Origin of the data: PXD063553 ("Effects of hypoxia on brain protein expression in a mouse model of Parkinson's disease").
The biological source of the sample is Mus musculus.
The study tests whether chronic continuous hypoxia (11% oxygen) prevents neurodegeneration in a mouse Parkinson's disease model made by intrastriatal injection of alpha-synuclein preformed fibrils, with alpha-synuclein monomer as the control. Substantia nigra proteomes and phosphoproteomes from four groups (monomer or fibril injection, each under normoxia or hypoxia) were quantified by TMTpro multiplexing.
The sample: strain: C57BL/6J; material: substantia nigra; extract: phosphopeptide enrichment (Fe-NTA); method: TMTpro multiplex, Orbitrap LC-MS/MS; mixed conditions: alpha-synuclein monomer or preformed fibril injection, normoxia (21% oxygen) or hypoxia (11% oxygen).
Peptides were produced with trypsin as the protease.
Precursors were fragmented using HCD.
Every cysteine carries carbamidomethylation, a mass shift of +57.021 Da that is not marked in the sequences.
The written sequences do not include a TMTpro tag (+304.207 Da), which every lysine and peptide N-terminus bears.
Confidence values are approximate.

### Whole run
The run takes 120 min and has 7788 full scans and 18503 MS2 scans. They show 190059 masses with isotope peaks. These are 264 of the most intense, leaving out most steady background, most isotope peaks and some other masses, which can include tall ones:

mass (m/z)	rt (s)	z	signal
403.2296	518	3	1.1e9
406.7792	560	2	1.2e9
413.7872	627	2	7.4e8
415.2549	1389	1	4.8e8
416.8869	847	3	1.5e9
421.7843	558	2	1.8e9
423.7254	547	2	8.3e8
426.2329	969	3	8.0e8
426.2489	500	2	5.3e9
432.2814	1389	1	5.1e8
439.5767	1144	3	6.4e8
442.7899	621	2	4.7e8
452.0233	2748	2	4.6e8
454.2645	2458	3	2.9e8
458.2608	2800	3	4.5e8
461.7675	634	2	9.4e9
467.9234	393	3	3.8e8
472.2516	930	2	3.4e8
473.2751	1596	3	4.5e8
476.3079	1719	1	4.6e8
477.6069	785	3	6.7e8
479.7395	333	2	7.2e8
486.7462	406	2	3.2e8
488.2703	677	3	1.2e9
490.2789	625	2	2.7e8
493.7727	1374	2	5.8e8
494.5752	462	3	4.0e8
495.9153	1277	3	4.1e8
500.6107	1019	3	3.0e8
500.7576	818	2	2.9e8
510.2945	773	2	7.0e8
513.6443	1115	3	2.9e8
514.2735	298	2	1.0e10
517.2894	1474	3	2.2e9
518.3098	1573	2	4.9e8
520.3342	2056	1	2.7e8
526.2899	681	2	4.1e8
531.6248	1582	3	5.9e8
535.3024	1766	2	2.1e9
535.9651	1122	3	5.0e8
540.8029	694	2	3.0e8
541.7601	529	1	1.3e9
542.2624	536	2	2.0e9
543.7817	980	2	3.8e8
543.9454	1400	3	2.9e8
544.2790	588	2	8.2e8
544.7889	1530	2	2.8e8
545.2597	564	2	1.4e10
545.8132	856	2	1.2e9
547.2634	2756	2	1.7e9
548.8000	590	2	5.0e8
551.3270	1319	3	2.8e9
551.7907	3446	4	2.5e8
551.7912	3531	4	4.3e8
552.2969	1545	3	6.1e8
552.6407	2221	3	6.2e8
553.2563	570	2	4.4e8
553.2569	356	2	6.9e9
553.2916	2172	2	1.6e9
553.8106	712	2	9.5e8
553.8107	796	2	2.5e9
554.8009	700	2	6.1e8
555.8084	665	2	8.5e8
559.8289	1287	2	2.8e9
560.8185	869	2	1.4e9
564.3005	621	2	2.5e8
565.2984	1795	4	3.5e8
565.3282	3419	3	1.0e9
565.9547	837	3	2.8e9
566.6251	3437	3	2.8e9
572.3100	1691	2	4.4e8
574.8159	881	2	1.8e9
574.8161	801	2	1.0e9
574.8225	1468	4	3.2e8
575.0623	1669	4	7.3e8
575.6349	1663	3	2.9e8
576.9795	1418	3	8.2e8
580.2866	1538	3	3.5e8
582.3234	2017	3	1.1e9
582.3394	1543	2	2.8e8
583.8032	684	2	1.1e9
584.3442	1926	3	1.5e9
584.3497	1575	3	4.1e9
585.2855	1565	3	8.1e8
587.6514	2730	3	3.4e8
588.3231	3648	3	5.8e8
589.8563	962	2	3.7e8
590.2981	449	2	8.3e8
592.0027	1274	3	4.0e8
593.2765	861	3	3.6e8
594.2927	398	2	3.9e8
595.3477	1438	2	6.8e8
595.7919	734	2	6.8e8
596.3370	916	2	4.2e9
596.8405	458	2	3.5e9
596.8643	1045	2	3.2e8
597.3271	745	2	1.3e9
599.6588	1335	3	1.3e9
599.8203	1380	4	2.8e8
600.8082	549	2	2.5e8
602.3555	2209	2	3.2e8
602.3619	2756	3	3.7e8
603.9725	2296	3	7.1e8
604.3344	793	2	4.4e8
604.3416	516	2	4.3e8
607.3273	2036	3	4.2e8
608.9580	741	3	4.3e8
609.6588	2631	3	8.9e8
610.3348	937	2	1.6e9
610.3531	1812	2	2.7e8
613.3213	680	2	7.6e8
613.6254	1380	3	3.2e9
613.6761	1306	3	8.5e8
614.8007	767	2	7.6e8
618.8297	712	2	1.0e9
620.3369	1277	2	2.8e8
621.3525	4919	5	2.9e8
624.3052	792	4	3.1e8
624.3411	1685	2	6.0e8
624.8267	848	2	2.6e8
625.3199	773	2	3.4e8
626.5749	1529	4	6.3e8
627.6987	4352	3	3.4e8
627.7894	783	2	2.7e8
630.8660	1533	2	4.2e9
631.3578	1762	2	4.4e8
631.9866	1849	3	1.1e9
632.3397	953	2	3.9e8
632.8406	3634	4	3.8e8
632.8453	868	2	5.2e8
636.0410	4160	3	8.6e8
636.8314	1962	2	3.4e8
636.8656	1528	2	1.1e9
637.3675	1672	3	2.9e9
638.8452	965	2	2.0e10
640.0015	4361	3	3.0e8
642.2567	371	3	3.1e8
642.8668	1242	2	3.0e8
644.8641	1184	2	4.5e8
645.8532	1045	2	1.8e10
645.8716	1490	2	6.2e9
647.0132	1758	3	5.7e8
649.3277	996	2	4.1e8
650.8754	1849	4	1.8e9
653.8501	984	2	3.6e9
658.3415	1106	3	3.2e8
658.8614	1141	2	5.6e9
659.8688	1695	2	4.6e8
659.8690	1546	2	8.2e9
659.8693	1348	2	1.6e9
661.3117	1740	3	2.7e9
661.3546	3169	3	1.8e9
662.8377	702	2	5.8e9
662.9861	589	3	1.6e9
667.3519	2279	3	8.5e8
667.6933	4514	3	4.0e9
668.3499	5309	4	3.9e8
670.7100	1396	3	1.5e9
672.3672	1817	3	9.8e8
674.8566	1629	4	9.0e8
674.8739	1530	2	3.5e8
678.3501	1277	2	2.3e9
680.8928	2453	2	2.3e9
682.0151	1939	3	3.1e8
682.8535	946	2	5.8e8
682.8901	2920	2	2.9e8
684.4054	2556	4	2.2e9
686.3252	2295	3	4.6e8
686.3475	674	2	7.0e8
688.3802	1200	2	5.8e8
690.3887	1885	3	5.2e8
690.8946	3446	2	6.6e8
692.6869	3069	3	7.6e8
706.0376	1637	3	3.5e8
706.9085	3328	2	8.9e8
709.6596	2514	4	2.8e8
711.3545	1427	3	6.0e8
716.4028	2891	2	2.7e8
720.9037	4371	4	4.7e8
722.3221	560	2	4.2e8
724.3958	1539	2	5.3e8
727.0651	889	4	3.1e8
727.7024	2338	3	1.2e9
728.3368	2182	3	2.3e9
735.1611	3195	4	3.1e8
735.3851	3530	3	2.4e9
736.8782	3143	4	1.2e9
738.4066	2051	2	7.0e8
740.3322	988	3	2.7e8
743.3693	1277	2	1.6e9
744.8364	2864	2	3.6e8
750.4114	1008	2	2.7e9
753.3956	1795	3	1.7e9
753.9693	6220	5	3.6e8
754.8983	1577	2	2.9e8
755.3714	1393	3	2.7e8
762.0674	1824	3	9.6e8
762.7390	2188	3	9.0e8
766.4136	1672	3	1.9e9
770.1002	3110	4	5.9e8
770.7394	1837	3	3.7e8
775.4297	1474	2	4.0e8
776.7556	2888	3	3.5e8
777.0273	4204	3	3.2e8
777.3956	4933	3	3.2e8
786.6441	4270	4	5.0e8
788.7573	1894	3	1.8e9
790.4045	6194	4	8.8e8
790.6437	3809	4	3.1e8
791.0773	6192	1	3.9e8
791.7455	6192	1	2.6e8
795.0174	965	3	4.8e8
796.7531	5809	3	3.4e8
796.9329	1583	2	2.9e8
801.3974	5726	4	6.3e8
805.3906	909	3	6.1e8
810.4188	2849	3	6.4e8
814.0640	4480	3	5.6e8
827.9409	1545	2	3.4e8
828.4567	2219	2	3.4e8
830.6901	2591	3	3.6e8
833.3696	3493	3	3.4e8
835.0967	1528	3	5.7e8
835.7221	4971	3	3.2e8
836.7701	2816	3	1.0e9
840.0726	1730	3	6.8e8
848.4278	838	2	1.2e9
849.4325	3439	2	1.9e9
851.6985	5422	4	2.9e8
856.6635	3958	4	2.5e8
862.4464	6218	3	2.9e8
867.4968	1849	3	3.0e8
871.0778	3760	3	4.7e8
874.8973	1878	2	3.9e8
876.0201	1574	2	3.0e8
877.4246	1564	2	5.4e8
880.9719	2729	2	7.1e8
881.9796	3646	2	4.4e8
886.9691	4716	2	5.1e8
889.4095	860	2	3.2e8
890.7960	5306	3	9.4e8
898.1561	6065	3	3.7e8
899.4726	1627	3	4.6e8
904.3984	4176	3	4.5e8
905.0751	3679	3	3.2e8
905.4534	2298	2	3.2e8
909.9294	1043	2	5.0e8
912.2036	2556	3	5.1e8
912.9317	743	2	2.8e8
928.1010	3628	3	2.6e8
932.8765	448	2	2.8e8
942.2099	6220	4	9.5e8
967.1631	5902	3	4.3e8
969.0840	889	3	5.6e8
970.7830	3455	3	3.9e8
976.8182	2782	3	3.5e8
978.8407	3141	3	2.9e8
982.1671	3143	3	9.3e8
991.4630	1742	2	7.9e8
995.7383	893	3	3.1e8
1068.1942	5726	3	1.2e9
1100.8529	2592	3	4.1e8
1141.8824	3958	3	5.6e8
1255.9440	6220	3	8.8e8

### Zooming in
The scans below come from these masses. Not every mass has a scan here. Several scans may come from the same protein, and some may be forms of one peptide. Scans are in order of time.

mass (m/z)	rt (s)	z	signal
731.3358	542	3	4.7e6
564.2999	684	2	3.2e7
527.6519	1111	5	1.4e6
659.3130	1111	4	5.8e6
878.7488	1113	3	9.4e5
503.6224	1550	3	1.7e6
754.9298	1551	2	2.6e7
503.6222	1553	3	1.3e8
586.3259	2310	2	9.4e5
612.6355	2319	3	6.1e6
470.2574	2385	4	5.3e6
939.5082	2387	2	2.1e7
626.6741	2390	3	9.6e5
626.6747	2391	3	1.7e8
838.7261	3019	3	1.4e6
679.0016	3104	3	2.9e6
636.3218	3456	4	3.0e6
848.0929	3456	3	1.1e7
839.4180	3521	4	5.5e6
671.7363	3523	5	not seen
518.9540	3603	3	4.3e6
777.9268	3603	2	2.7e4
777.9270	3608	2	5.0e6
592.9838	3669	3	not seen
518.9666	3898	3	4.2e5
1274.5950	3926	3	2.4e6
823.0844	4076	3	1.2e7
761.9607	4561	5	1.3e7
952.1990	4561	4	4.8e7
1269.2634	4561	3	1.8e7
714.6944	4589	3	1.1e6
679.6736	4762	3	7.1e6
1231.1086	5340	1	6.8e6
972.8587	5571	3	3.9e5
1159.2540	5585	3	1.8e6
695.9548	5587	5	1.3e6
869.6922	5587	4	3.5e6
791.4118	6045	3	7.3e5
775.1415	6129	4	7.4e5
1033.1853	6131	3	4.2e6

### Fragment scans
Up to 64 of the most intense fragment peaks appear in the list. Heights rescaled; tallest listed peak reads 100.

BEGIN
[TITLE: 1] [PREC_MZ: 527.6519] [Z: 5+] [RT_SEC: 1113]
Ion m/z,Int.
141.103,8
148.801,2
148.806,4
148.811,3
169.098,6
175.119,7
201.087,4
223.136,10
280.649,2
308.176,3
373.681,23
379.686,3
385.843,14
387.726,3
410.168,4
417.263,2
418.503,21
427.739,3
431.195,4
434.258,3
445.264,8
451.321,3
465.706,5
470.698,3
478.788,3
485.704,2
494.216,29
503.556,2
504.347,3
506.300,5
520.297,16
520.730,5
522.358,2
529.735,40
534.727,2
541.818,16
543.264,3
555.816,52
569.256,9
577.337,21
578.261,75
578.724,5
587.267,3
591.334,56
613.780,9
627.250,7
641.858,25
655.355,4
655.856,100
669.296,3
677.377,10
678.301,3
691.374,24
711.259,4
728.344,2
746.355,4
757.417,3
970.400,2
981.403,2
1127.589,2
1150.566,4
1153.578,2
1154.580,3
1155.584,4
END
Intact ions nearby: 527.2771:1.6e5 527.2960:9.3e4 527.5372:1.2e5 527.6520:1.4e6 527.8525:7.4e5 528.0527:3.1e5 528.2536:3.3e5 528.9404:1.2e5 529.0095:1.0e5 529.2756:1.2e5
Matches:
1. ESPRPPAAAEAPAGS[Phospho]DGEDGGRR (99%)
Source protein: La-related protein 1 (Larp1, Q6ZQ58)
Peak identities:
ion	m/z
int(PA-CO)	141.103
int(PA)	169.098
y1	175.119
int(AE)	201.087
y4^2+	223.136
y5^2+	280.649
y7^2+	373.681
b4^2+	387.726
y12^3+	418.503
b5-NH3^2+	427.739
y8^2+	431.195
b1	434.258
y4	445.264
y9-H3PO4^2+	465.706
y10-H3PO4^2+	494.216
b7^2+	520.297
y11-H3PO4^2+	529.735
y5-NH3	543.264
b8^2+	555.816
y12-H3PO4^2+	578.261
y11^2+	578.724
b9^2+	591.334
y13-H3PO4^2+	613.780
y12^2+	627.250
b10^2+	655.856
y14-H3PO4^2+	678.301
b11^2+	691.374
y7-H2O	728.344
y7	746.355
b4-NH3	757.417

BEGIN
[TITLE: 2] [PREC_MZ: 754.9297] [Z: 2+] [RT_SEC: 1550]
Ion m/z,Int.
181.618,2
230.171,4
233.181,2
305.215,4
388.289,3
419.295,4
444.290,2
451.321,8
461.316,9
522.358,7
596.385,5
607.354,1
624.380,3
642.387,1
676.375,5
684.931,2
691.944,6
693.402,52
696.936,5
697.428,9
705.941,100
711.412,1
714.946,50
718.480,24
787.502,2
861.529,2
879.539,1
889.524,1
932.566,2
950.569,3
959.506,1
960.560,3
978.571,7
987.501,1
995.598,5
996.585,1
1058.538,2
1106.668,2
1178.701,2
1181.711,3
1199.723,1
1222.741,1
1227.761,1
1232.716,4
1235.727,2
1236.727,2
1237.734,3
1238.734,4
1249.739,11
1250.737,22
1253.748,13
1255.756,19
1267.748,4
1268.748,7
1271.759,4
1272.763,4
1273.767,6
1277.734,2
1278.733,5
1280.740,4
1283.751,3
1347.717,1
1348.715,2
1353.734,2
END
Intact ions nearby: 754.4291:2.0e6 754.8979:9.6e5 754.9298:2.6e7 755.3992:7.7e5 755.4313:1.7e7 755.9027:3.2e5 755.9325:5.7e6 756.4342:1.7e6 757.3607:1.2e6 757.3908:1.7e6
Matches:
1. RYS[Phospho]PVAK (99%)
Source protein: Disks large homolog 4 (Dlg4, Q62108)
Peak identities:
ion	m/z
cleaved tag	305.215
y1	451.321
b1	461.316
y2	522.358
a2	596.385
b2-NH3	607.354
b2	624.380
b3-H3PO4	693.402
p-H3PO4^2+	705.941
y4	718.480
y5-H3PO4	787.502
b5-H3PO4	889.524
y6-H3PO4	950.569
a5	959.506
b6-H3PO4	960.560
b5	987.501
b6	1058.538

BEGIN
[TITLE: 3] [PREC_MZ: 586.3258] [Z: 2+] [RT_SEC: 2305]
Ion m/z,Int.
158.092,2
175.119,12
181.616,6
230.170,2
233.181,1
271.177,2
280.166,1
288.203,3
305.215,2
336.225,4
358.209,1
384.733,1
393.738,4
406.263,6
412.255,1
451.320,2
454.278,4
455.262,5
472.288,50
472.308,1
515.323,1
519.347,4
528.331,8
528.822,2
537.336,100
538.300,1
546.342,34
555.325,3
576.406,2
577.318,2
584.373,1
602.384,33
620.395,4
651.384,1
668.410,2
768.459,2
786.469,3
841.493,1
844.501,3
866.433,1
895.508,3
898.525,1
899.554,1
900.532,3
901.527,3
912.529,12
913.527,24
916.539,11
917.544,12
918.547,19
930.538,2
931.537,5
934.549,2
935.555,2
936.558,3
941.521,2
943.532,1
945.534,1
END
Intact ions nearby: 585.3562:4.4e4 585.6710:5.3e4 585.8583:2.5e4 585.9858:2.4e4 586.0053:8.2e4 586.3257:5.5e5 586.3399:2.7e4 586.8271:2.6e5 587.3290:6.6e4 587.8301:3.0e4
Matches:
1. TLT[Phospho]PSLR (99%)
Source protein: Zinc finger CCCH domain-containing protein 13 (Zc3h13, E9Q784)
Peak identities:
ion	m/z
y1-NH3	158.092
y1	175.119
y2-NH3	271.177
y2	288.203
cleaved tag	305.215
y3-NH3	358.209
b1	406.263
y4-H2O	454.278
y4-NH3	455.262
y4	472.288
b2	519.347
p-H3PO4^2+	537.336
y5-H3PO4	555.325
p-H2O^2+	577.318
b3-H3PO4	602.384
y6-H3PO4	668.410
b5-H3PO4	786.469
b5-H2O	866.433
b6-H3PO4	899.554

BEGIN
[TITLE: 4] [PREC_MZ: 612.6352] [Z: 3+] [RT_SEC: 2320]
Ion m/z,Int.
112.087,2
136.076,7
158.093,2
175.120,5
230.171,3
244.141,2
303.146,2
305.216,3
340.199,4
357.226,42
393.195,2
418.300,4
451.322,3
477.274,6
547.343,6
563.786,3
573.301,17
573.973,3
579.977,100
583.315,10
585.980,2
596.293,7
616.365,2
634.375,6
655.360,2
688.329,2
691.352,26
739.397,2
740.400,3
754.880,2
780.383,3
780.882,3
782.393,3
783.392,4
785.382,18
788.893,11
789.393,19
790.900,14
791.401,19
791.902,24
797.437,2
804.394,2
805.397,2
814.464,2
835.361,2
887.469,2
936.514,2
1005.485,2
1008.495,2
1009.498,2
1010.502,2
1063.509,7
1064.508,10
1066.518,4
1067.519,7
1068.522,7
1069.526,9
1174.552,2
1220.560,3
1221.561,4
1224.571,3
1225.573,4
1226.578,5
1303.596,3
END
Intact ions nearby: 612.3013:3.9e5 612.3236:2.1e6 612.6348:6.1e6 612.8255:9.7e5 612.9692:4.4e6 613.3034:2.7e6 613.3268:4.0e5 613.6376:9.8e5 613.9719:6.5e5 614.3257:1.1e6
Matches:
1. LESYRPDTDLS[Phospho]R (99%)
Source protein: Cyclin-Y (Ccny, Q8BGU5)
Peak identities:
ion	m/z
R-NH3 immonium	112.087
Y immonium	136.076
y1-NH3	158.093
y1	175.120
y2-H3PO4	244.141
cleaved tag	305.216
y3-H3PO4	357.226
y7-H3PO4^2+	393.195
b1	418.300
b5^2+	477.274
b2	547.343
y5-H3PO4	573.301
p-H3PO4^3+	579.977
b7^2+	583.315
y10-H3PO4^2+	596.293
b3-H2O	616.365
b3	634.375
y6-H3PO4	688.329
b9^2+	691.352
y7-H3PO4	785.382
b4	797.437
b5-NH3	936.514

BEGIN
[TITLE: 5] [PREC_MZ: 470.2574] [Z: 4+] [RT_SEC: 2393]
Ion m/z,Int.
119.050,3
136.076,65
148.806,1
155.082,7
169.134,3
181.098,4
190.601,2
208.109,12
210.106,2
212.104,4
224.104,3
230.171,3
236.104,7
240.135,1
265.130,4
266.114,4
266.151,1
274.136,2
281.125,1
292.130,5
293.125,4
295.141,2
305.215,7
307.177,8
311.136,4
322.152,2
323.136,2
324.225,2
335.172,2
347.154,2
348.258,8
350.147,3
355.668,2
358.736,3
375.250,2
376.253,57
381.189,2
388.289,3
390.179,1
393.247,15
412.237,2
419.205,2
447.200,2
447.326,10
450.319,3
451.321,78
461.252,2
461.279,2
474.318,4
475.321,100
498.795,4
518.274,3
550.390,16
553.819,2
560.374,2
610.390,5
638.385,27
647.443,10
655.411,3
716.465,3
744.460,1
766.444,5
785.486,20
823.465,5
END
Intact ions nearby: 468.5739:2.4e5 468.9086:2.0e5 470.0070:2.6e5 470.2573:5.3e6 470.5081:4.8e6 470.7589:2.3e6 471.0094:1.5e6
Matches:
1. AVYQGPGSS[Phospho]PVK (95%)
Source protein: Catechol O-methyltransferase (Comt, O88587)
Peak identities:
ion	m/z
Y immonium	136.076
int(GP)	155.082
int(GPG)	212.104
int(YQ)	292.130
cleaved tag	305.215
y3^2+	324.225
a1	348.258
y4-H3PO4^2+	358.736
b1	376.253
a2	447.326
y1	451.321
b2	475.321
y2	550.390
a3	610.390
b3	638.385
y3	647.443
y4-H3PO4	716.465
b4	766.444
b5	823.465

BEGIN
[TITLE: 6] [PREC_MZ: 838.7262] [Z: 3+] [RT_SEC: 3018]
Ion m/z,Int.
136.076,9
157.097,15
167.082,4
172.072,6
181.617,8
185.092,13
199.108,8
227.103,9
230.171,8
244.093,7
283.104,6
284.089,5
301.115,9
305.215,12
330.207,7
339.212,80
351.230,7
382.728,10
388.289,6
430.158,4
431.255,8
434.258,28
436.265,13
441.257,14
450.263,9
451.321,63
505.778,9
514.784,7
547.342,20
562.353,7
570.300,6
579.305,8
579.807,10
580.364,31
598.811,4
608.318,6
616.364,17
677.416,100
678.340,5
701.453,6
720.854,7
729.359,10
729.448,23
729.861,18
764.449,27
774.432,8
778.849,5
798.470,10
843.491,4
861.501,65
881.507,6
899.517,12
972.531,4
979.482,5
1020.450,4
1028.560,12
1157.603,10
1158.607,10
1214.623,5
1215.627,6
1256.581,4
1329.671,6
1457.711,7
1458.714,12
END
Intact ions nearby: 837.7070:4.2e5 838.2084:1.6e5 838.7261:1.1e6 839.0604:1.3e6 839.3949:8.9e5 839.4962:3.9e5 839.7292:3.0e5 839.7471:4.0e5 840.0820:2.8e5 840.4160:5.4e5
Matches:
1. ELS[Phospho]LS[Phospho]TEEGNEPSPEK (60%)
2. ELS[Phospho]LST[Phospho]EEGNEPSPEK (25%)
3. ELSLS[Phospho]T[Phospho]EEGNEPSPEK (10%)
The fragments leave the site open.
Source protein: Transcription factor HIVEP2 (Hivep2, Q3UHF7)
Peak identities (top candidate):
ion	m/z
int(PS-CO)	157.097
int(PS-H2O)	167.082
int(GN)	172.072
int(PS)	185.092
int(EP-CO)	199.108
int(EP)	227.103
int(NE)	244.093
int(EGN-H2O)	283.104
int(EGN)	301.115
cleaved tag	305.215
y3-H2O^2+	330.207
y3^2+	339.212
y4^2+	382.728
int(EEGN)	430.158
y5^2+	431.255
b1	434.258
y1	451.321
b2	547.342
y2-H2O	562.353
y2	580.364
b3-H3PO4	616.364
y3	677.416
b4-H3PO4	729.448
y4	764.449
y5-H2O	843.491
y5	861.501
y6-H2O	972.531

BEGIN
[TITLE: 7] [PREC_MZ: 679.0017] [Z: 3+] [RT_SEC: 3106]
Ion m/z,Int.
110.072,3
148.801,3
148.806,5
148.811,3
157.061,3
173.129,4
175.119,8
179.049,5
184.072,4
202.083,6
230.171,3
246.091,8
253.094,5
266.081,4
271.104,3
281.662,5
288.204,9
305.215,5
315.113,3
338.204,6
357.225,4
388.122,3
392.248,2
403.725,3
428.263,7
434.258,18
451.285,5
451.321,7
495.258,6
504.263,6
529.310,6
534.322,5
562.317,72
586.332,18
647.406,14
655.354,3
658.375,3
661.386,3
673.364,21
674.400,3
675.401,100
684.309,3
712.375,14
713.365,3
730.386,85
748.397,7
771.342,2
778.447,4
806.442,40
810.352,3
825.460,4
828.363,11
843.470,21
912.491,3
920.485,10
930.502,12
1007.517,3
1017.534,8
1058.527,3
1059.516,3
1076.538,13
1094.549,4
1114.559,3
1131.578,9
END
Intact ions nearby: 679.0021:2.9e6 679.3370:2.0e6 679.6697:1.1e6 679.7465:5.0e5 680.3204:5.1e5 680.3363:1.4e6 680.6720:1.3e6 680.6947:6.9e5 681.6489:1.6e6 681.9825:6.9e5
Matches:
1. EQLMNSSLGSGTAS[Phospho]LR (98%)
Source protein: Disks large homolog 4 (Dlg4, Q62108)
Peak identities:
ion	m/z
y1	175.119
int(NS-H2O)	184.072
int(NS)	202.083
int(MN)	246.091
y2	288.204
cleaved tag	305.215
y3-H3PO4	357.225
y4-H3PO4	428.263
b1	434.258
y5-H3PO4	529.310
a2	534.322
b2	562.317
y6-H3PO4	586.332
a3	647.406
b3-NH3	658.375
y7-H3PO4	673.364
b3	675.401
y6	684.309
y8-H3PO4	730.386
y7	771.342
a4	778.447
b4	806.442
y8-H2O	810.352
y8	828.363
y9-H3PO4	843.470
b5	920.485
y10-H3PO4	930.502
b6	1007.517
y11-H3PO4	1017.534
b7-H2O	1076.538
b7	1094.549
y12-H3PO4	1131.578

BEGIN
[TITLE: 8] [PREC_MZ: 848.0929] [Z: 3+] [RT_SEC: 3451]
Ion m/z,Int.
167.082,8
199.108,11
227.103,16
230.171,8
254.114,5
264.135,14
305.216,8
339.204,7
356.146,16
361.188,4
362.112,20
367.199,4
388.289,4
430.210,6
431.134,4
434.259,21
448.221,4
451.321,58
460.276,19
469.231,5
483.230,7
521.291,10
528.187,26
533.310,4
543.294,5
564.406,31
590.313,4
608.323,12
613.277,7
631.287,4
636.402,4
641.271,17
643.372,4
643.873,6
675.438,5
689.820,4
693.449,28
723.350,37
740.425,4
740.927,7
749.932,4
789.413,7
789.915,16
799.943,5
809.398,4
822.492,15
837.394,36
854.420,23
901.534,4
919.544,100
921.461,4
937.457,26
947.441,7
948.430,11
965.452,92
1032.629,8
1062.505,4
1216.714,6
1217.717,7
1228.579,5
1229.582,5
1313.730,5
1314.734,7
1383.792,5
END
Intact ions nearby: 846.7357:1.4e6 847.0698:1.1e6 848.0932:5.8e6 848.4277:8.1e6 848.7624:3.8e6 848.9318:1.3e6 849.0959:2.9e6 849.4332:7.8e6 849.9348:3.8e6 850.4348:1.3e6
Matches:
1. ESSDNQPPS[Phospho]PSLPEELK (98%)
Source protein: Capping protein-inhibiting regulator of actin dynamics (Cracd, Q5PR69)
Peak identities:
ion	m/z
int(PE-CO)	199.108
int(PE)	227.103
cleaved tag	305.216
int(PEE)	356.146
int(PPS[Phospho])	362.112
b1	434.259
y1	451.321
y5^2+	460.276
int(LPEE)	469.231
b2	521.291
y2	564.406
b3-H2O	590.313
b3	608.323
y9-H3PO4^2+	643.372
y3-H2O	675.438
y3	693.449
b4	723.350
y11-H3PO4^2+	740.425
y11^2+	789.413
a5	809.398
y4	822.492
b5	837.394
y5-H2O	901.534
y5	919.544
a6	937.457
b6-H2O	947.441
b6-NH3	948.430
b6	965.452
y6	1032.629
b7	1062.505
y8	1216.714
y8 M+1	1217.717
b9-H3PO4	1228.579
b9-H3PO4 M+1	1229.582

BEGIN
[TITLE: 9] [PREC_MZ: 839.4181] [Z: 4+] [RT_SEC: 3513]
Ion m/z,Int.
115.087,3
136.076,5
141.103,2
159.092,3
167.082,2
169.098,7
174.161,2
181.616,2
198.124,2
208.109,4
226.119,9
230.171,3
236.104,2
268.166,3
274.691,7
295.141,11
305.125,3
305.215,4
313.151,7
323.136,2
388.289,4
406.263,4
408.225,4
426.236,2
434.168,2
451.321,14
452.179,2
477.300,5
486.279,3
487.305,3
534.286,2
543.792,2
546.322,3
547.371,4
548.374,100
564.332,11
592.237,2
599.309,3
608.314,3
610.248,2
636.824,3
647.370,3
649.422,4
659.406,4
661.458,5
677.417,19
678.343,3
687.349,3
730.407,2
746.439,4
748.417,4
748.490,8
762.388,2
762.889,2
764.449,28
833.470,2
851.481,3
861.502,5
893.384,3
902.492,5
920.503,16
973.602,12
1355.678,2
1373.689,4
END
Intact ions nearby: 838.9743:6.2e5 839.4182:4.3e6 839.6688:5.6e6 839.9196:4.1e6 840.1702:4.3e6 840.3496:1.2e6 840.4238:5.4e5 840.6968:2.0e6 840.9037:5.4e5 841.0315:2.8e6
Matches:
1. TASISSS[Phospho]PSEGTPAVGSYGCTPQSLPK (65%)
2. TASISSSPSEGT[Phospho]PAVGSYGCTPQSLPK (10%)
3. TASISSSPSEGTPAVGSYGCT[Phospho]PQSLPK (5%)
4. TASISSSPSEGTPAVGS[Phospho]YGCTPQSLPK (5%)
The fragments leave the site open.
Source protein: La-related protein 1 (Larp1, Q6ZQ58)
Peak identities (top candidate):
ion	m/z
Y immonium	136.076
int(PA-CO)	141.103
int(PA)	169.098
int(PQ-CO)	198.124
int(PQ)	226.119
int(PAV)	268.166
y2^2+	274.691
int(PQS-H2O)	295.141
cleaved tag	305.215
int(PQS)	313.151
b1	406.263
int(PQSL)	426.236
y1	451.321
b2	477.300
y6^2+	487.305
b3-H2O	546.322
y2	548.374
b3	564.332
a4	649.422
b4-H2O	659.406
y3	661.458
b4	677.417
b5-H2O	746.439
y4	748.490
y11-NH3^2+	762.889
b5	764.449
b6-H2O	833.470
b6	851.481
b7-H3PO4	920.503
y6	973.602

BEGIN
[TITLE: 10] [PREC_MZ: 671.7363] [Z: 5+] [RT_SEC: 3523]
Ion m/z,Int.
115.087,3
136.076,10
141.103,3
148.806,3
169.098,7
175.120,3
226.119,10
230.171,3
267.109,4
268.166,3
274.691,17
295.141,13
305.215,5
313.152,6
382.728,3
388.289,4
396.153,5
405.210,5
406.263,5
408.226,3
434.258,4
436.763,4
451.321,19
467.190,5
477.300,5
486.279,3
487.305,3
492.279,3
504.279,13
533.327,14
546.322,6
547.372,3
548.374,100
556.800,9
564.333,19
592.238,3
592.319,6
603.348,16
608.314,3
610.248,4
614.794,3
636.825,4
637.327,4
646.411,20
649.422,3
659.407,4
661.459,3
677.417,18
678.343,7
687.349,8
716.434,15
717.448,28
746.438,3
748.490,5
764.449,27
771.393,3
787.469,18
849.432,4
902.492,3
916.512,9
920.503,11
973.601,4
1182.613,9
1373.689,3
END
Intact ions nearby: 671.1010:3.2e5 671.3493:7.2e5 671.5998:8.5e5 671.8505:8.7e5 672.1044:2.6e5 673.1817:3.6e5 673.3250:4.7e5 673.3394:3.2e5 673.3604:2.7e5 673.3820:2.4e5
Matches:
1. TASISSS[Phospho]PSEGTPAVGSYGCTPQSLPK (50%)
2. TASISS[Phospho]SPSEGTPAVGSYGCTPQSLPK (20%)
3. TASISSSPSEGT[Phospho]PAVGSYGCTPQSLPK (10%)
4. TASISSSPSEGTPAVGSYGCT[Phospho]PQSLPK (5%)
The fragments leave the site open.
Source protein: La-related protein 1 (Larp1, Q6ZQ58)
Peak identities (top candidate):
ion	m/z
Y immonium	136.076
int(PA-CO)	141.103
int(PA)	169.098
int(PQ)	226.119
int(PAV)	268.166
y2^2+	274.691
int(PQS-H2O)	295.141
cleaved tag	305.215
int(PQS)	313.152
b1	406.263
y1	451.321
b2	477.300
y6^2+	487.305
b3-H2O	546.322
y2	548.374
b3	564.333
a4	649.422
b4-H2O	659.407
y3	661.459
b4	677.417
b5-H2O	746.438
y4	748.490
b5	764.449
b7-H3PO4	920.503
y6	973.601

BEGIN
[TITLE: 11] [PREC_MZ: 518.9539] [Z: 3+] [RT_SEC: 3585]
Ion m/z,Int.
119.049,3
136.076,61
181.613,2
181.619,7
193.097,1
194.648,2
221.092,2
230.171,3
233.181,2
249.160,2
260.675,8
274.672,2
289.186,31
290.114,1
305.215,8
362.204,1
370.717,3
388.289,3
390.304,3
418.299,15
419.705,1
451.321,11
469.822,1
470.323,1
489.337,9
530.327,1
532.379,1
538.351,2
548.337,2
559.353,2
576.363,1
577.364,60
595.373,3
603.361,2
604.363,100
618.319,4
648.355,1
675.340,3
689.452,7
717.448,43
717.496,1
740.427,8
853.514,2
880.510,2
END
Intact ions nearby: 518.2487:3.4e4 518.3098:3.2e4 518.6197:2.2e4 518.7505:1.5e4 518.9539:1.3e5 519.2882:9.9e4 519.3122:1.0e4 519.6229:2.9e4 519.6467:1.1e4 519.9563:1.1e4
Matches:
1. LADLYGS[Phospho]K (99%)
Source protein: Cadherin-11 (Cdh11, P55288)
Peak identities:
ion	m/z
Y immonium	136.076
int(YG-CO)	193.097
int(YG)	221.092
y2-H3PO4^2+	260.675
y3-H3PO4^2+	289.186
cleaved tag	305.215
y4-H3PO4^2+	370.717
a1	390.304
b1	418.299
y4^2+	419.705
y1	451.321
b2	489.337
a3	576.363
y3-H3PO4	577.364
b3	604.363
y2	618.319
y3	675.340
a4	689.452
b4	717.448
y4-H3PO4	740.427
y5-H3PO4	853.514
b5	880.510

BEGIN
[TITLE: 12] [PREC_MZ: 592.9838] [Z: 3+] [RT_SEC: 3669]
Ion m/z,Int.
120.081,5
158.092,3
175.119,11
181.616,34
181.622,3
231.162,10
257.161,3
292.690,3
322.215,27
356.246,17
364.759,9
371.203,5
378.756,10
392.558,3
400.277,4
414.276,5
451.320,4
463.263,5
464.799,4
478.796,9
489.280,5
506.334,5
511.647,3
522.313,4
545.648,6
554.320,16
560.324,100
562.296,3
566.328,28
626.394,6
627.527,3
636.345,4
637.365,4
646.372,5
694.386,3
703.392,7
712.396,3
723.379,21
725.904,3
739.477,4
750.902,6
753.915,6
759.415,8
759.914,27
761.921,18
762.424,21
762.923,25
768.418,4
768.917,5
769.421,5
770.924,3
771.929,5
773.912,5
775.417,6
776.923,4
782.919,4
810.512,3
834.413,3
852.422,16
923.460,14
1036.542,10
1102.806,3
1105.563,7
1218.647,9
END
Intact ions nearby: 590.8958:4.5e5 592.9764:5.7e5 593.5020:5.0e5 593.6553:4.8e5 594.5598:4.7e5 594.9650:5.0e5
Matches:
1. RLS[Phospho]LAESFTNVR (99%)
Source protein: Trafficking kinesin-binding protein 1 (Trak1, Q6PD31)
Peak identities:
ion	m/z
F immonium	120.081
y1-NH3	158.092
y1	175.119
b1^2+	231.162
y2-NH3	257.161
b3-H3PO4^2+	322.215
b3^2+	371.203
b4-H3PO4^2+	378.756
b5-H3PO4^2+	414.276
b5^2+	463.263
b6-H3PO4^2+	478.796
y4	489.280
b7-H3PO4^2+	522.313
p-H3PO4^3+	560.324
b7-H2O^2+	562.296
y5	636.345
b9-H3PO4^2+	646.372
b10-H3PO4^2+	703.392
y6	723.379
y7-H2O	834.413
y7	852.422
y8	923.460
y9	1036.542
y10-H3PO4	1105.563
y11-H3PO4	1218.647

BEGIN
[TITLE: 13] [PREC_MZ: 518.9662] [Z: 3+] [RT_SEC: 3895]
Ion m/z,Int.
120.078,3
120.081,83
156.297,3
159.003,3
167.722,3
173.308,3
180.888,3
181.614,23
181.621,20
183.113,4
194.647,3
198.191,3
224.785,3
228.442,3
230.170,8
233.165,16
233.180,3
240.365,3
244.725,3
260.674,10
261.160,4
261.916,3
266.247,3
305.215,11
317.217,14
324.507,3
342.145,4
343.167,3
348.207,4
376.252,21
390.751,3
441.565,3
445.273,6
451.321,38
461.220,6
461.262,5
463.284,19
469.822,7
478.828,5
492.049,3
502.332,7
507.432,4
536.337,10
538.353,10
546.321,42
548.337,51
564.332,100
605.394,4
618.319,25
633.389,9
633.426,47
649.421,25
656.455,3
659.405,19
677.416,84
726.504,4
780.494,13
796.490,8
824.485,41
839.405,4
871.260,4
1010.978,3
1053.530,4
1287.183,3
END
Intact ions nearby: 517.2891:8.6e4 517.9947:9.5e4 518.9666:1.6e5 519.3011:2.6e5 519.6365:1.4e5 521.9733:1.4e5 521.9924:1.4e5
Matches:
1. ASTIFLS[Phospho]K (99%)
Source protein: Cyclin-Y (Ccny, Q8BGU5) (or a close relative)
Peak identities:
ion	m/z
F immonium	120.081
int(IF-CO)	233.165
y2-H3PO4^2+	260.674
int(IF)	261.160
cleaved tag	305.215
y3-H3PO4^2+	317.217
b1	376.252
y4-H3PO4^2+	390.751
b2-H2O	445.273
y1	451.321
b2	463.284
a3	536.337
b3-H2O	546.321
b3	564.332
y2	618.319
y3-H3PO4	633.426
a4	649.421
b4-H2O	659.405
b4	677.416
y4-H3PO4	780.494
a5	796.490
b5	824.485

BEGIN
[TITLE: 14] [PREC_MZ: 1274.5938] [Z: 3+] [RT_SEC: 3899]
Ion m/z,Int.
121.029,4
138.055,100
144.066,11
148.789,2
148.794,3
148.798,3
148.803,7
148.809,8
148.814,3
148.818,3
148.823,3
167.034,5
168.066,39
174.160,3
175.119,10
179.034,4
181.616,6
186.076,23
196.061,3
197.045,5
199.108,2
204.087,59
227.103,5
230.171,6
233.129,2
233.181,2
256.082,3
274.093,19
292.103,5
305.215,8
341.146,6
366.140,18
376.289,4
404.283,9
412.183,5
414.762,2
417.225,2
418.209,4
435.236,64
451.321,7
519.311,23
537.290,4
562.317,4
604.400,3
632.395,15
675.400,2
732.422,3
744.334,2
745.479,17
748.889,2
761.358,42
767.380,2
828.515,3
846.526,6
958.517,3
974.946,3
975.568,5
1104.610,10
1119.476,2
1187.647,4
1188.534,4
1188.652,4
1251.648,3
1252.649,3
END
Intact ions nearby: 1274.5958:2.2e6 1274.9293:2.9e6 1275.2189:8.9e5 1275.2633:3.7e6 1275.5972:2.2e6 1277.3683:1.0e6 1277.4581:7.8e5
Matches:
1. VDIITEEM[Oxidation]PENALPS[Phospho]DEDDKDPNDPYR (99%)
Source protein: AP-3 complex subunit delta-1 (Ap3d1, O54774)
Peak identities:
ion	m/z
y1	175.119
cleaved tag	305.215
int(PEN)	341.146
a1	376.289
b1	404.283
int(PENA)	412.183
y3-H2O	417.225
y3-NH3	418.209
y3	435.236
b2	519.311
a3	604.400
b3	632.395
y6-NH3	744.334
b4	745.479
y6	761.358
b5-H2O	828.515
b5	846.526
y14-H3PO4^2+	974.946
b6	975.568
b7	1104.610
b8-CH4SO	1187.647
b8-CH4SO M+1	1188.652
b8	1251.648
b8 M+1	1252.649

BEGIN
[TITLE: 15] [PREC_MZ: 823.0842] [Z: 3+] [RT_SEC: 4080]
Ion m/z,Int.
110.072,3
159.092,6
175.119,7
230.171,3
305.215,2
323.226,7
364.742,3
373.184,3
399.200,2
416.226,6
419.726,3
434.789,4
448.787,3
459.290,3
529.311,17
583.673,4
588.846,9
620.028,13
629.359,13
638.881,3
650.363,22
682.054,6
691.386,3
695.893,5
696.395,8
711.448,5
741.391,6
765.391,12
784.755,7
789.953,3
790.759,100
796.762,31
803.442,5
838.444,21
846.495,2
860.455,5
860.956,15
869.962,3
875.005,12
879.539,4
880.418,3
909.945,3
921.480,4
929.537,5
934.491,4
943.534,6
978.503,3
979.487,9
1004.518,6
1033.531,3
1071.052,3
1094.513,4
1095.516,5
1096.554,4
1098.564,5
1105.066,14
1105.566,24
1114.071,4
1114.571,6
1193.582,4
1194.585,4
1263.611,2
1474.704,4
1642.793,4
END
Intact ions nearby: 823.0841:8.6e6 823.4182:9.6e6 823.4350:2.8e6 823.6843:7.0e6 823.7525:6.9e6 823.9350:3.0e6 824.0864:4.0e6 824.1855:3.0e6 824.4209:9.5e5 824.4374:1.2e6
Matches:
1. PGLRPAPNS[Phospho]VDVDDFINTR (99%)
Source protein: Cadherin-11 (Cdh11, P55288)
Peak identities:
ion	m/z
y1	175.119
cleaved tag	305.215
b4^2+	364.742
y3-NH3	373.184
b6^2+	448.787
b2	459.290
b9-H3PO4^2+	588.846
y5	650.363
b11-H3PO4^2+	695.893
b11-H3PO4^2+ M+1	696.395
b4-NH3	711.448
y6	765.391
b14-H3PO4^2+	860.455
b6-NH3	879.539
y7	880.418
y8	979.487
y9	1094.513
y9 M+1	1095.516
y10	1193.582
y10 M+1	1194.585

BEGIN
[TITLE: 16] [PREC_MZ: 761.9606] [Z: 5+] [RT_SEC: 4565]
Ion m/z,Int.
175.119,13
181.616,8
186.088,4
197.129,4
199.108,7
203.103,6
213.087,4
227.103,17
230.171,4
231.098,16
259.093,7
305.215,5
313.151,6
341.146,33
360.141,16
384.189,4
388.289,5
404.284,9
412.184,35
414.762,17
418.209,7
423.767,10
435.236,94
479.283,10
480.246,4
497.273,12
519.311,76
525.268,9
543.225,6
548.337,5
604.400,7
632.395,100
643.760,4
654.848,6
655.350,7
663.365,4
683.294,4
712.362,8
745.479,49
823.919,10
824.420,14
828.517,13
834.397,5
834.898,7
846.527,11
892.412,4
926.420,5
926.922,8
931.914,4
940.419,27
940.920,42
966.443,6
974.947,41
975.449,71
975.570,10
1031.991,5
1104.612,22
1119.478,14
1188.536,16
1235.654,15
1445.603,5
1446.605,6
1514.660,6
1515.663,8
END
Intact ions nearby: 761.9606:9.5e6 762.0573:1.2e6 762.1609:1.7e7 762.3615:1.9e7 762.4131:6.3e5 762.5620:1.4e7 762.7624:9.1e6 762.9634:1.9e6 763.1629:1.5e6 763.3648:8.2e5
Relative to scan 14, this peptide measures about 15.99 Da lighter. Shared peaks include that scan's b2, b3, b4, b5, b6, b7, y1 and y3. Shifted by that mass: that scan's b8 to 1235.654.
Matches:
1. VDIITEEMPENALPS[Phospho]DEDDKDPNDPYR (99%)
Source protein: AP-3 complex subunit delta-1 (Ap3d1, O54774)
Peak identities:
ion	m/z
y1	175.119
int(NA)	186.088
int(PE-CO)	199.108
int(TE-CO)	203.103
int(DP)	213.087
int(PE)	227.103
int(TE)	231.098
int(EE)	259.093
cleaved tag	305.215
int(PEN)	341.146
int(TEE)	360.141
b1	404.284
int(PENA)	412.184
y3-NH3	418.209
y3	435.236
b2	519.311
int(PENAL)	525.268
int(DK)	548.337
a3	604.400
b3	632.395
y8^2+	654.848
y8^2+ M+1	655.350
int(DDK)	663.365
y9^2+	712.362
b4	745.479
b5-H2O	828.517
y11^2+	834.397
y11^2+ M+1	834.898
b5	846.527
y13-H3PO4^2+	926.420
y13-H3PO4^2+ M+1	926.922
y14-H3PO4^2+	974.947
y14-H3PO4^2+ M+1	975.449
b6	975.570
b7	1104.612
b8	1235.654

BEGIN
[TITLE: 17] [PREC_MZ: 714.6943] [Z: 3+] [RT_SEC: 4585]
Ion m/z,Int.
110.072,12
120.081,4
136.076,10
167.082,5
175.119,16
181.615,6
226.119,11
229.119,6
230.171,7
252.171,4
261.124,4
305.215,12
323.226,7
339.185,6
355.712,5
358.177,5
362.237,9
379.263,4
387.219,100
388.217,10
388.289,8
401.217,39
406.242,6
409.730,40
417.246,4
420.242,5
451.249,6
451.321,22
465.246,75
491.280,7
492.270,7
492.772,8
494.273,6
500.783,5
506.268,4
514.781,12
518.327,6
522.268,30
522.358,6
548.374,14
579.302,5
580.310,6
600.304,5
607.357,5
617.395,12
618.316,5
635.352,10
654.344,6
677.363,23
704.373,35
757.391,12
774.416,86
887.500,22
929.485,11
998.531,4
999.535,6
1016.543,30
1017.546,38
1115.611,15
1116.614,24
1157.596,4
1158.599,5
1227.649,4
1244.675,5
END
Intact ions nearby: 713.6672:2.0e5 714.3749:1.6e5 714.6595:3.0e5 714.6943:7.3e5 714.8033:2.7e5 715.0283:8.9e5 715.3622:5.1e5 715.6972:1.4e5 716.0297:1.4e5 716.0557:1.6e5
Matches:
1. GCIS[Phospho]PQVELPPYLER (99%)
Source protein: WD and tetratricopeptide repeats protein 1 (Wdtc1, Q80ZK9)
Peak identities:
ion	m/z
Y immonium	136.076
y1	175.119
cleaved tag	305.215
y5^2+	339.185
int(PPY)	358.177
b1	362.237
y3	417.246
a2	494.273
b2	522.268
y4	580.310
int(PPYLE)	600.304
a3	607.357
b3	635.352
y5	677.363
b4-H3PO4	704.373
y6-NH3	757.391
y6	774.416
y7	887.500
b6-H3PO4	929.485
y8-H2O	998.531
y8	1016.543
y8 M+1	1017.546
y9	1115.611
b8-H3PO4	1157.596
b8-H3PO4 M+1	1158.599

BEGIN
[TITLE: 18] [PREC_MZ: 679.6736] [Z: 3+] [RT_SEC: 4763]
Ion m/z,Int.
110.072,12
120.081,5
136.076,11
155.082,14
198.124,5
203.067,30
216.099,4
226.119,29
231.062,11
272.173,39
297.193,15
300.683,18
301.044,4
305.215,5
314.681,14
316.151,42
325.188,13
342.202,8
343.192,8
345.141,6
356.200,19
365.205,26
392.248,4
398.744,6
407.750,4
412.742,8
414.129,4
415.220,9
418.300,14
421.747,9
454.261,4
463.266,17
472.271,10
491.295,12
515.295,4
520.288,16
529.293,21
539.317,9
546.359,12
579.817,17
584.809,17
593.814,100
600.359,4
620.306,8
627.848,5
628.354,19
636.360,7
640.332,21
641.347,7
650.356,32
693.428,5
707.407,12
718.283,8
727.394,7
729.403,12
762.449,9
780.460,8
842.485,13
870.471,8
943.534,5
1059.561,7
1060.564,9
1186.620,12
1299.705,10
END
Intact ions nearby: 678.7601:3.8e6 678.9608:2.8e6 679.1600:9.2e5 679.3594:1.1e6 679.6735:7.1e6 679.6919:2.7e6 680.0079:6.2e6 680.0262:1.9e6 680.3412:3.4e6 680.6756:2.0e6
Matches:
1. WHTLTNELPGAVLS[Phospho]D (99%)
Source protein: Double C2-like domain-containing protein beta (Doc2b, P70169)
Peak identities:
ion	m/z
H immonium	110.072
int(PG)	155.082
y2-H3PO4	203.067
int(TN)	216.099
int(PGA)	226.119
y2	301.044
cleaved tag	305.215
b2^2+	314.681
y3-H3PO4	316.151
int(PGAV)	325.188
int(TNE)	345.141
b3-H2O^2+	356.200
b3^2+	365.205
b4-H2O^2+	412.742
y3	414.129
y4-H3PO4	415.220
b4^2+	421.747
b5-H2O^2+	463.266
b5^2+	472.271
b1	491.295
b6-H2O^2+	520.288
b6^2+	529.293
b7-H2O^2+	584.809
b7^2+	593.814
a2	600.359
b2	628.354
y7-H3PO4	640.332
b8-H2O^2+	641.347
b8^2+	650.356
b10^2+	727.394
b3	729.403
b4	842.485
b5	943.534
b7	1186.620
b8	1299.705

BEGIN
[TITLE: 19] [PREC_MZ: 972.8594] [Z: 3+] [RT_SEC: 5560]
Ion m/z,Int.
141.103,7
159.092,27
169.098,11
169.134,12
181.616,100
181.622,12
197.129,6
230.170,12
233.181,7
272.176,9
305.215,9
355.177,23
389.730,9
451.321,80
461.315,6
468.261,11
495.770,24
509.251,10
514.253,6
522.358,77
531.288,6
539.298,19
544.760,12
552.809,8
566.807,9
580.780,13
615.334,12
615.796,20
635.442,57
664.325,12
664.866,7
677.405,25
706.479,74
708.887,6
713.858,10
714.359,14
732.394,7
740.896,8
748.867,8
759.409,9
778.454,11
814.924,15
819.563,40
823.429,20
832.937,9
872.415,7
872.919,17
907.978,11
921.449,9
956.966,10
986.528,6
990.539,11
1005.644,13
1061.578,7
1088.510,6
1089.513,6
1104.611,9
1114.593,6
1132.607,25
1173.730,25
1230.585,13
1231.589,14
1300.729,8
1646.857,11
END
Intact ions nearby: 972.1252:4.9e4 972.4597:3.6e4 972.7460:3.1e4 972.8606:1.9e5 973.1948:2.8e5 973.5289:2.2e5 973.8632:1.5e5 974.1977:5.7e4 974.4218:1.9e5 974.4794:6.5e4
Matches:
1. RFST[Phospho]PDAAPVSTEPAWLALAK (50%)
2. RFS[Phospho]TPDAAPVSTEPAWLALAK (50%)
The fragments leave the site open.
Source protein: Capping protein-inhibiting regulator of actin dynamics (Cracd, Q5PR69)
Peak identities (top candidate):
ion	m/z
int(AP-CO)	141.103
W immonium	159.092
int(AP)	169.098
int(PV-CO)	169.134
int(PV)	197.129
cleaved tag	305.215
int(PAW)	355.177
b4-H3PO4^2+	389.730
y1	451.321
b1	461.315
int(PAWL)	468.261
b6-H3PO4^2+	495.770
int(PVSTE)	514.253
y2	522.358
b7-H3PO4^2+	531.288
int(PAWLA)	539.298
b6^2+	544.760
b8-H3PO4^2+	566.807
b9-H3PO4^2+	615.334
b8^2+	615.796
y3	635.442
b9^2+	664.325
b10-H3PO4^2+	664.866
b3-H2O	677.405
y4	706.479
b10^2+	713.858
b10^2+ M+1	714.359
b11-NH3^2+	748.867
b4-H3PO4	778.454
y5	819.563
b13-H3PO4^2+	823.429
b13^2+	872.415
b6-H3PO4	990.539
y6	1005.644
b7-H3PO4	1061.578
b6	1088.510
b6 M+1	1089.513
b8-H3PO4	1132.607
y8	1173.730
b8	1230.585
b8 M+1	1231.589

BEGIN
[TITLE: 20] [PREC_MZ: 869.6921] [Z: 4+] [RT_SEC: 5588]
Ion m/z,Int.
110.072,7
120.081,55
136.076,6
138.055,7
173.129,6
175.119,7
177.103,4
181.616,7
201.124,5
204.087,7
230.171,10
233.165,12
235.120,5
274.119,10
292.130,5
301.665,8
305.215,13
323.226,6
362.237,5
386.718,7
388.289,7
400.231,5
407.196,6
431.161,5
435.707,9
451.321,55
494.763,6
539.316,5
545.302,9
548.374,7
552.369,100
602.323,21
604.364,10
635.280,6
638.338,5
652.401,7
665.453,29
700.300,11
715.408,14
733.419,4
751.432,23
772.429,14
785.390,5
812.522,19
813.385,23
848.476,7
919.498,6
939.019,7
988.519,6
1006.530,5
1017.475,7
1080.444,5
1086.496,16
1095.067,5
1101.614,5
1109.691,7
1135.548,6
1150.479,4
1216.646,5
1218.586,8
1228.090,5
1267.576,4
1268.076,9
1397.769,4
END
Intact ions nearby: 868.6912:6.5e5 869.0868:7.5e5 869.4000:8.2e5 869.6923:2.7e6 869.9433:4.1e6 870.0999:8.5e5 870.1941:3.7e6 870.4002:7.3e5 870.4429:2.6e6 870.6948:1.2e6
Matches:
1. GNS[Phospho]GLGFSIAGGTDNPHIGDDPSIFITK (90%)
Source protein: Disks large homolog 4 (Dlg4, Q62108)
Peak identities:
ion	m/z
H immonium	110.072
F immonium	120.081
int(SI-CO)	173.129
int(SI)	201.124
int(PH)	235.120
int(GFS-H2O)	274.119
int(GFS)	292.130
cleaved tag	305.215
b1	362.237
y1	451.321
b3-H3PO4	545.302
y2	552.369
b4-H3PO4	602.323
int(PHIGDD)	635.280
y3	665.453
b4	700.300
b5-H3PO4	715.408
b6-H3PO4	772.429
a5	785.390
y4	812.522
b5	813.385
b7-H3PO4	919.498
b8-H3PO4	1006.530
b7	1017.475
b8-H2O	1086.496
y7	1109.691
b23-NH3^2+	1267.576
b23-NH3^2+ M+1	1268.076

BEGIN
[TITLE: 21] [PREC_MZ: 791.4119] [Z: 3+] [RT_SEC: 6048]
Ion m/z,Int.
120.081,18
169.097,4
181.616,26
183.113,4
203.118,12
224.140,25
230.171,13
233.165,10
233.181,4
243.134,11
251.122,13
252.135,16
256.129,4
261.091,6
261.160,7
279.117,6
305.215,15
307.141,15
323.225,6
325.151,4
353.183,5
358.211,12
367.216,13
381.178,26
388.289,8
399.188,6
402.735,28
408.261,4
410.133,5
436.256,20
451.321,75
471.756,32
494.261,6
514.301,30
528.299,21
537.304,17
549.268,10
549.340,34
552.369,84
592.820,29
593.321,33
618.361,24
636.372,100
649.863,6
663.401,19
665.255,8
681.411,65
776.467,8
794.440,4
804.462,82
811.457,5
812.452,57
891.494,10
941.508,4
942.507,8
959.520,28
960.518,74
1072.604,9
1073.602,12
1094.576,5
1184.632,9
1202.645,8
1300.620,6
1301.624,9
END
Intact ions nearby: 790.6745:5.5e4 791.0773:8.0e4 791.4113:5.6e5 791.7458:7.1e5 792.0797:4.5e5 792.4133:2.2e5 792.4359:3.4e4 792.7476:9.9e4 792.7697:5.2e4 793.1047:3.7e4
Matches:
1. MLSPASS[Phospho]LELFMETK (98%)
Source protein: Transcription factor HIVEP2 (Hivep2, Q3UHF7)
Peak identities:
ion	m/z
F immonium	120.081
int(PA)	169.097
int(LF-CO)	233.165
int(LE)	243.134
int(FM-CO)	251.122
int(SPA)	256.129
int(ME)	261.091
int(LF)	261.160
int(FM)	279.117
cleaved tag	305.215
a1	408.261
int(S[Phospho]LE)	410.133
b1	436.256
y1	451.321
b2	549.340
y2	552.369
y7-NH3^2+	592.820
y7-NH3^2+ M+1	593.321
b3-H2O	618.361
b3	636.372
y3-H2O	663.401
int(PASS[Phospho]LE)	665.255
y3	681.411
a5	776.467
y4-H2O	794.440
b5	804.462
y4	812.452
b6	891.494
y5-H2O	941.508
y5	959.520
b7-H3PO4	960.518
y6	1072.604
b8-H3PO4	1073.602
b9-H3PO4	1202.645
b9	1300.620
b9 M+1	1301.624

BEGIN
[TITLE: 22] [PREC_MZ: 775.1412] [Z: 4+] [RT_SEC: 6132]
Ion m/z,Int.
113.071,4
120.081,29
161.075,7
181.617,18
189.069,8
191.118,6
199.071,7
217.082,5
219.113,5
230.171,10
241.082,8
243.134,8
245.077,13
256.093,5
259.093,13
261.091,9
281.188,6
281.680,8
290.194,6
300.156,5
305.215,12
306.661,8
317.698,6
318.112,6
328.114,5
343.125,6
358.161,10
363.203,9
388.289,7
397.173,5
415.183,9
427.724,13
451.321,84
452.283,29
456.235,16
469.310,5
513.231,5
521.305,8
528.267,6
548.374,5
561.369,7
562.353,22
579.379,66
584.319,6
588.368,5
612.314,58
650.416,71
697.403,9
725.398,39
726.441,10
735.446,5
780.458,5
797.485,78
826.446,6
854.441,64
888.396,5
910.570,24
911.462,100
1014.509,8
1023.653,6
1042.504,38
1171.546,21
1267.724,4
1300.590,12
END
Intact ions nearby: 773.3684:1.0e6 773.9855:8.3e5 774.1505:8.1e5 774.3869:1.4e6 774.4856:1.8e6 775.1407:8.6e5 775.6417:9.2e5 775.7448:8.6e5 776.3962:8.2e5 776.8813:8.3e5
Matches:
1. FCLEGMEESGSEGLDELIFAQK (99%)
Source protein: Cytosolic non-specific dipeptidase (Cndp2, Q9D1A2)
Peak identities:
ion	m/z
F immonium	120.081
int(GM-CO)	161.075
int(GM)	189.069
int(FA-CO)	191.118
int(ES-H2O)	199.071
int(ES)	217.082
int(FA)	219.113
int(EE-H2O)	241.082
int(LE)	243.134
int(DE)	245.077
int(EE)	259.093
int(ME)	261.091
y2-NH3^2+	281.680
y2^2+	290.194
int(LEG)	300.156
cleaved tag	305.215
int(EGM)	318.112
int(LDE)	358.161
int(EGLD)	415.183
y1	451.321
b1	452.283
y2-H2O	561.369
y2-NH3	562.353
y2	579.379
a2	584.319
b2	612.314
y3	650.416
a3	697.403
b3	725.398
y4-NH3	780.458
y4	797.485
a4	826.446
b4	854.441
y5	910.570
b5	911.462
a6	1014.509
y6	1023.653
b6	1042.504
b7	1171.546
y8	1267.724
b8	1300.590

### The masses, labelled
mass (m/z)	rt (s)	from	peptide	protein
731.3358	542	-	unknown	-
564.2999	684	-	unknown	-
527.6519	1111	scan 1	ESPRPPAAAEAPAGS[Phospho]DGEDGGRR	Larp1
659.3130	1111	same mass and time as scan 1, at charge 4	ESPRPPAAAEAPAGS[Phospho]DGEDGGRR	Larp1
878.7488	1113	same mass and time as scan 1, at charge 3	ESPRPPAAAEAPAGS[Phospho]DGEDGGRR	Larp1
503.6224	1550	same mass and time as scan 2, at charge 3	RYS[Phospho]PVAK	Dlg4
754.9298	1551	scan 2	RYS[Phospho]PVAK	Dlg4
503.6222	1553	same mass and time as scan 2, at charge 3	RYS[Phospho]PVAK	Dlg4
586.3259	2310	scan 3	TLT[Phospho]PSLR	Zc3h13
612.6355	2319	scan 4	LESYRPDTDLS[Phospho]R	Ccny
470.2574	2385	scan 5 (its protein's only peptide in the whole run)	AVYQGPGSS[Phospho]PVK	Comt (rests on one peptide)
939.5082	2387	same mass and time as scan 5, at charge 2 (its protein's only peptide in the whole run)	AVYQGPGSS[Phospho]PVK	Comt (rests on one peptide)
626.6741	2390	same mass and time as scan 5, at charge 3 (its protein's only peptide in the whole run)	AVYQGPGSS[Phospho]PVK	Comt (rests on one peptide)
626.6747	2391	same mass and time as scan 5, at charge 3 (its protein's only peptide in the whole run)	AVYQGPGSS[Phospho]PVK	Comt (rests on one peptide)
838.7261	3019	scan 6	ELS[Phospho]LS[Phospho]TEEGNEPSPEK (site uncertain)	Hivep2
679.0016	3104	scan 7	EQLMNSSLGSGTAS[Phospho]LR	Dlg4
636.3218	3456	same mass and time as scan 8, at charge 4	ESSDNQPPS[Phospho]PSLPEELK	Cracd
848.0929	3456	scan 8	ESSDNQPPS[Phospho]PSLPEELK	Cracd
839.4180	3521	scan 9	TASISSS[Phospho]PSEGTPAVGSYGCTPQSLPK (site uncertain)	Larp1
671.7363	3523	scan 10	TASISSS[Phospho]PSEGTPAVGSYGCTPQSLPK (site uncertain)	Larp1
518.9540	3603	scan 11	LADLYGS[Phospho]K	Cdh11
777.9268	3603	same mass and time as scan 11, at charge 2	LADLYGS[Phospho]K	Cdh11
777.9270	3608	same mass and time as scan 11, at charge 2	LADLYGS[Phospho]K	Cdh11
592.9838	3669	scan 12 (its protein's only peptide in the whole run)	RLS[Phospho]LAESFTNVR	Trak1 (rests on one peptide)
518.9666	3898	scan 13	ASTIFLS[Phospho]K	Ccny (or a close relative)
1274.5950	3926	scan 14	VDIITEEM[Oxidation]PENALPS[Phospho]DEDDKDPNDPYR	Ap3d1
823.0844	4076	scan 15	PGLRPAPNS[Phospho]VDVDDFINTR	Cdh11
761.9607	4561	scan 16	VDIITEEMPENALPS[Phospho]DEDDKDPNDPYR	Ap3d1
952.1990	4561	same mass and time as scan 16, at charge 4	VDIITEEMPENALPS[Phospho]DEDDKDPNDPYR	Ap3d1
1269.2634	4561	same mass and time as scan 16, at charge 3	VDIITEEMPENALPS[Phospho]DEDDKDPNDPYR	Ap3d1
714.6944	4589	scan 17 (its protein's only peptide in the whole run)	GCIS[Phospho]PQVELPPYLER	Wdtc1 (rests on one peptide)
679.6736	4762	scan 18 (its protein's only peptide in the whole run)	WHTLTNELPGAVLS[Phospho]D	Doc2b (rests on one peptide)
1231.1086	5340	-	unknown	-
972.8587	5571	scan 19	RFST[Phospho]PDAAPVSTEPAWLALAK (site uncertain)	Cracd
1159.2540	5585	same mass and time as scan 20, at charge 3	GNS[Phospho]GLGFSIAGGTDNPHIGDDPSIFITK	Dlg4
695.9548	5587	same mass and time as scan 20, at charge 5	GNS[Phospho]GLGFSIAGGTDNPHIGDDPSIFITK	Dlg4
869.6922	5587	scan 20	GNS[Phospho]GLGFSIAGGTDNPHIGDDPSIFITK	Dlg4
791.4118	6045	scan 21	MLSPASS[Phospho]LELFMETK	Hivep2
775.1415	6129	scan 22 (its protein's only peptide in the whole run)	FCLEGMEESGSEGLDELIFAQK	Cndp2 (rests on one peptide)
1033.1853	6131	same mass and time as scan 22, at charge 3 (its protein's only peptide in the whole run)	FCLEGMEESGSEGLDELIFAQK	Cndp2 (rests on one peptide)

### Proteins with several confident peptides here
- Scans 1, 9 and 10: 2 peptides of La-related protein 1 (Larp1, Q6ZQ58). These scans cover residues 67-89 and 822-848 of its 1072 residues.
- Scans 2, 7 and 20: 3 peptides of Disks large homolog 4 (Dlg4, Q62108). These scans cover residues 71-98, 293-299 and 409-424 of its 724 residues.
- Scans 4 and 13: 2 peptides of Cyclin-Y (Ccny, Q8BGU5). These scans cover residues 23-34 and 65-72 of its 341 residues. 1 of the peptides could also come from a close relative.
- Scans 6 and 21: 2 peptides of Transcription factor HIVEP2 (Hivep2, Q3UHF7). These scans cover residues 1429-1443 and 2411-2426 of its 2430 residues.
- Scans 8 and 19: 2 peptides of Capping protein-inhibiting regulator of actin dynamics (Cracd, Q5PR69). These scans cover residues 1068-1084 and 1257-1277 of its 1291 residues.
- Scans 11 and 15: 2 peptides of Cadherin-11 (Cdh11, P55288). These scans cover residues 706-724 and 782-789 of its 796 residues.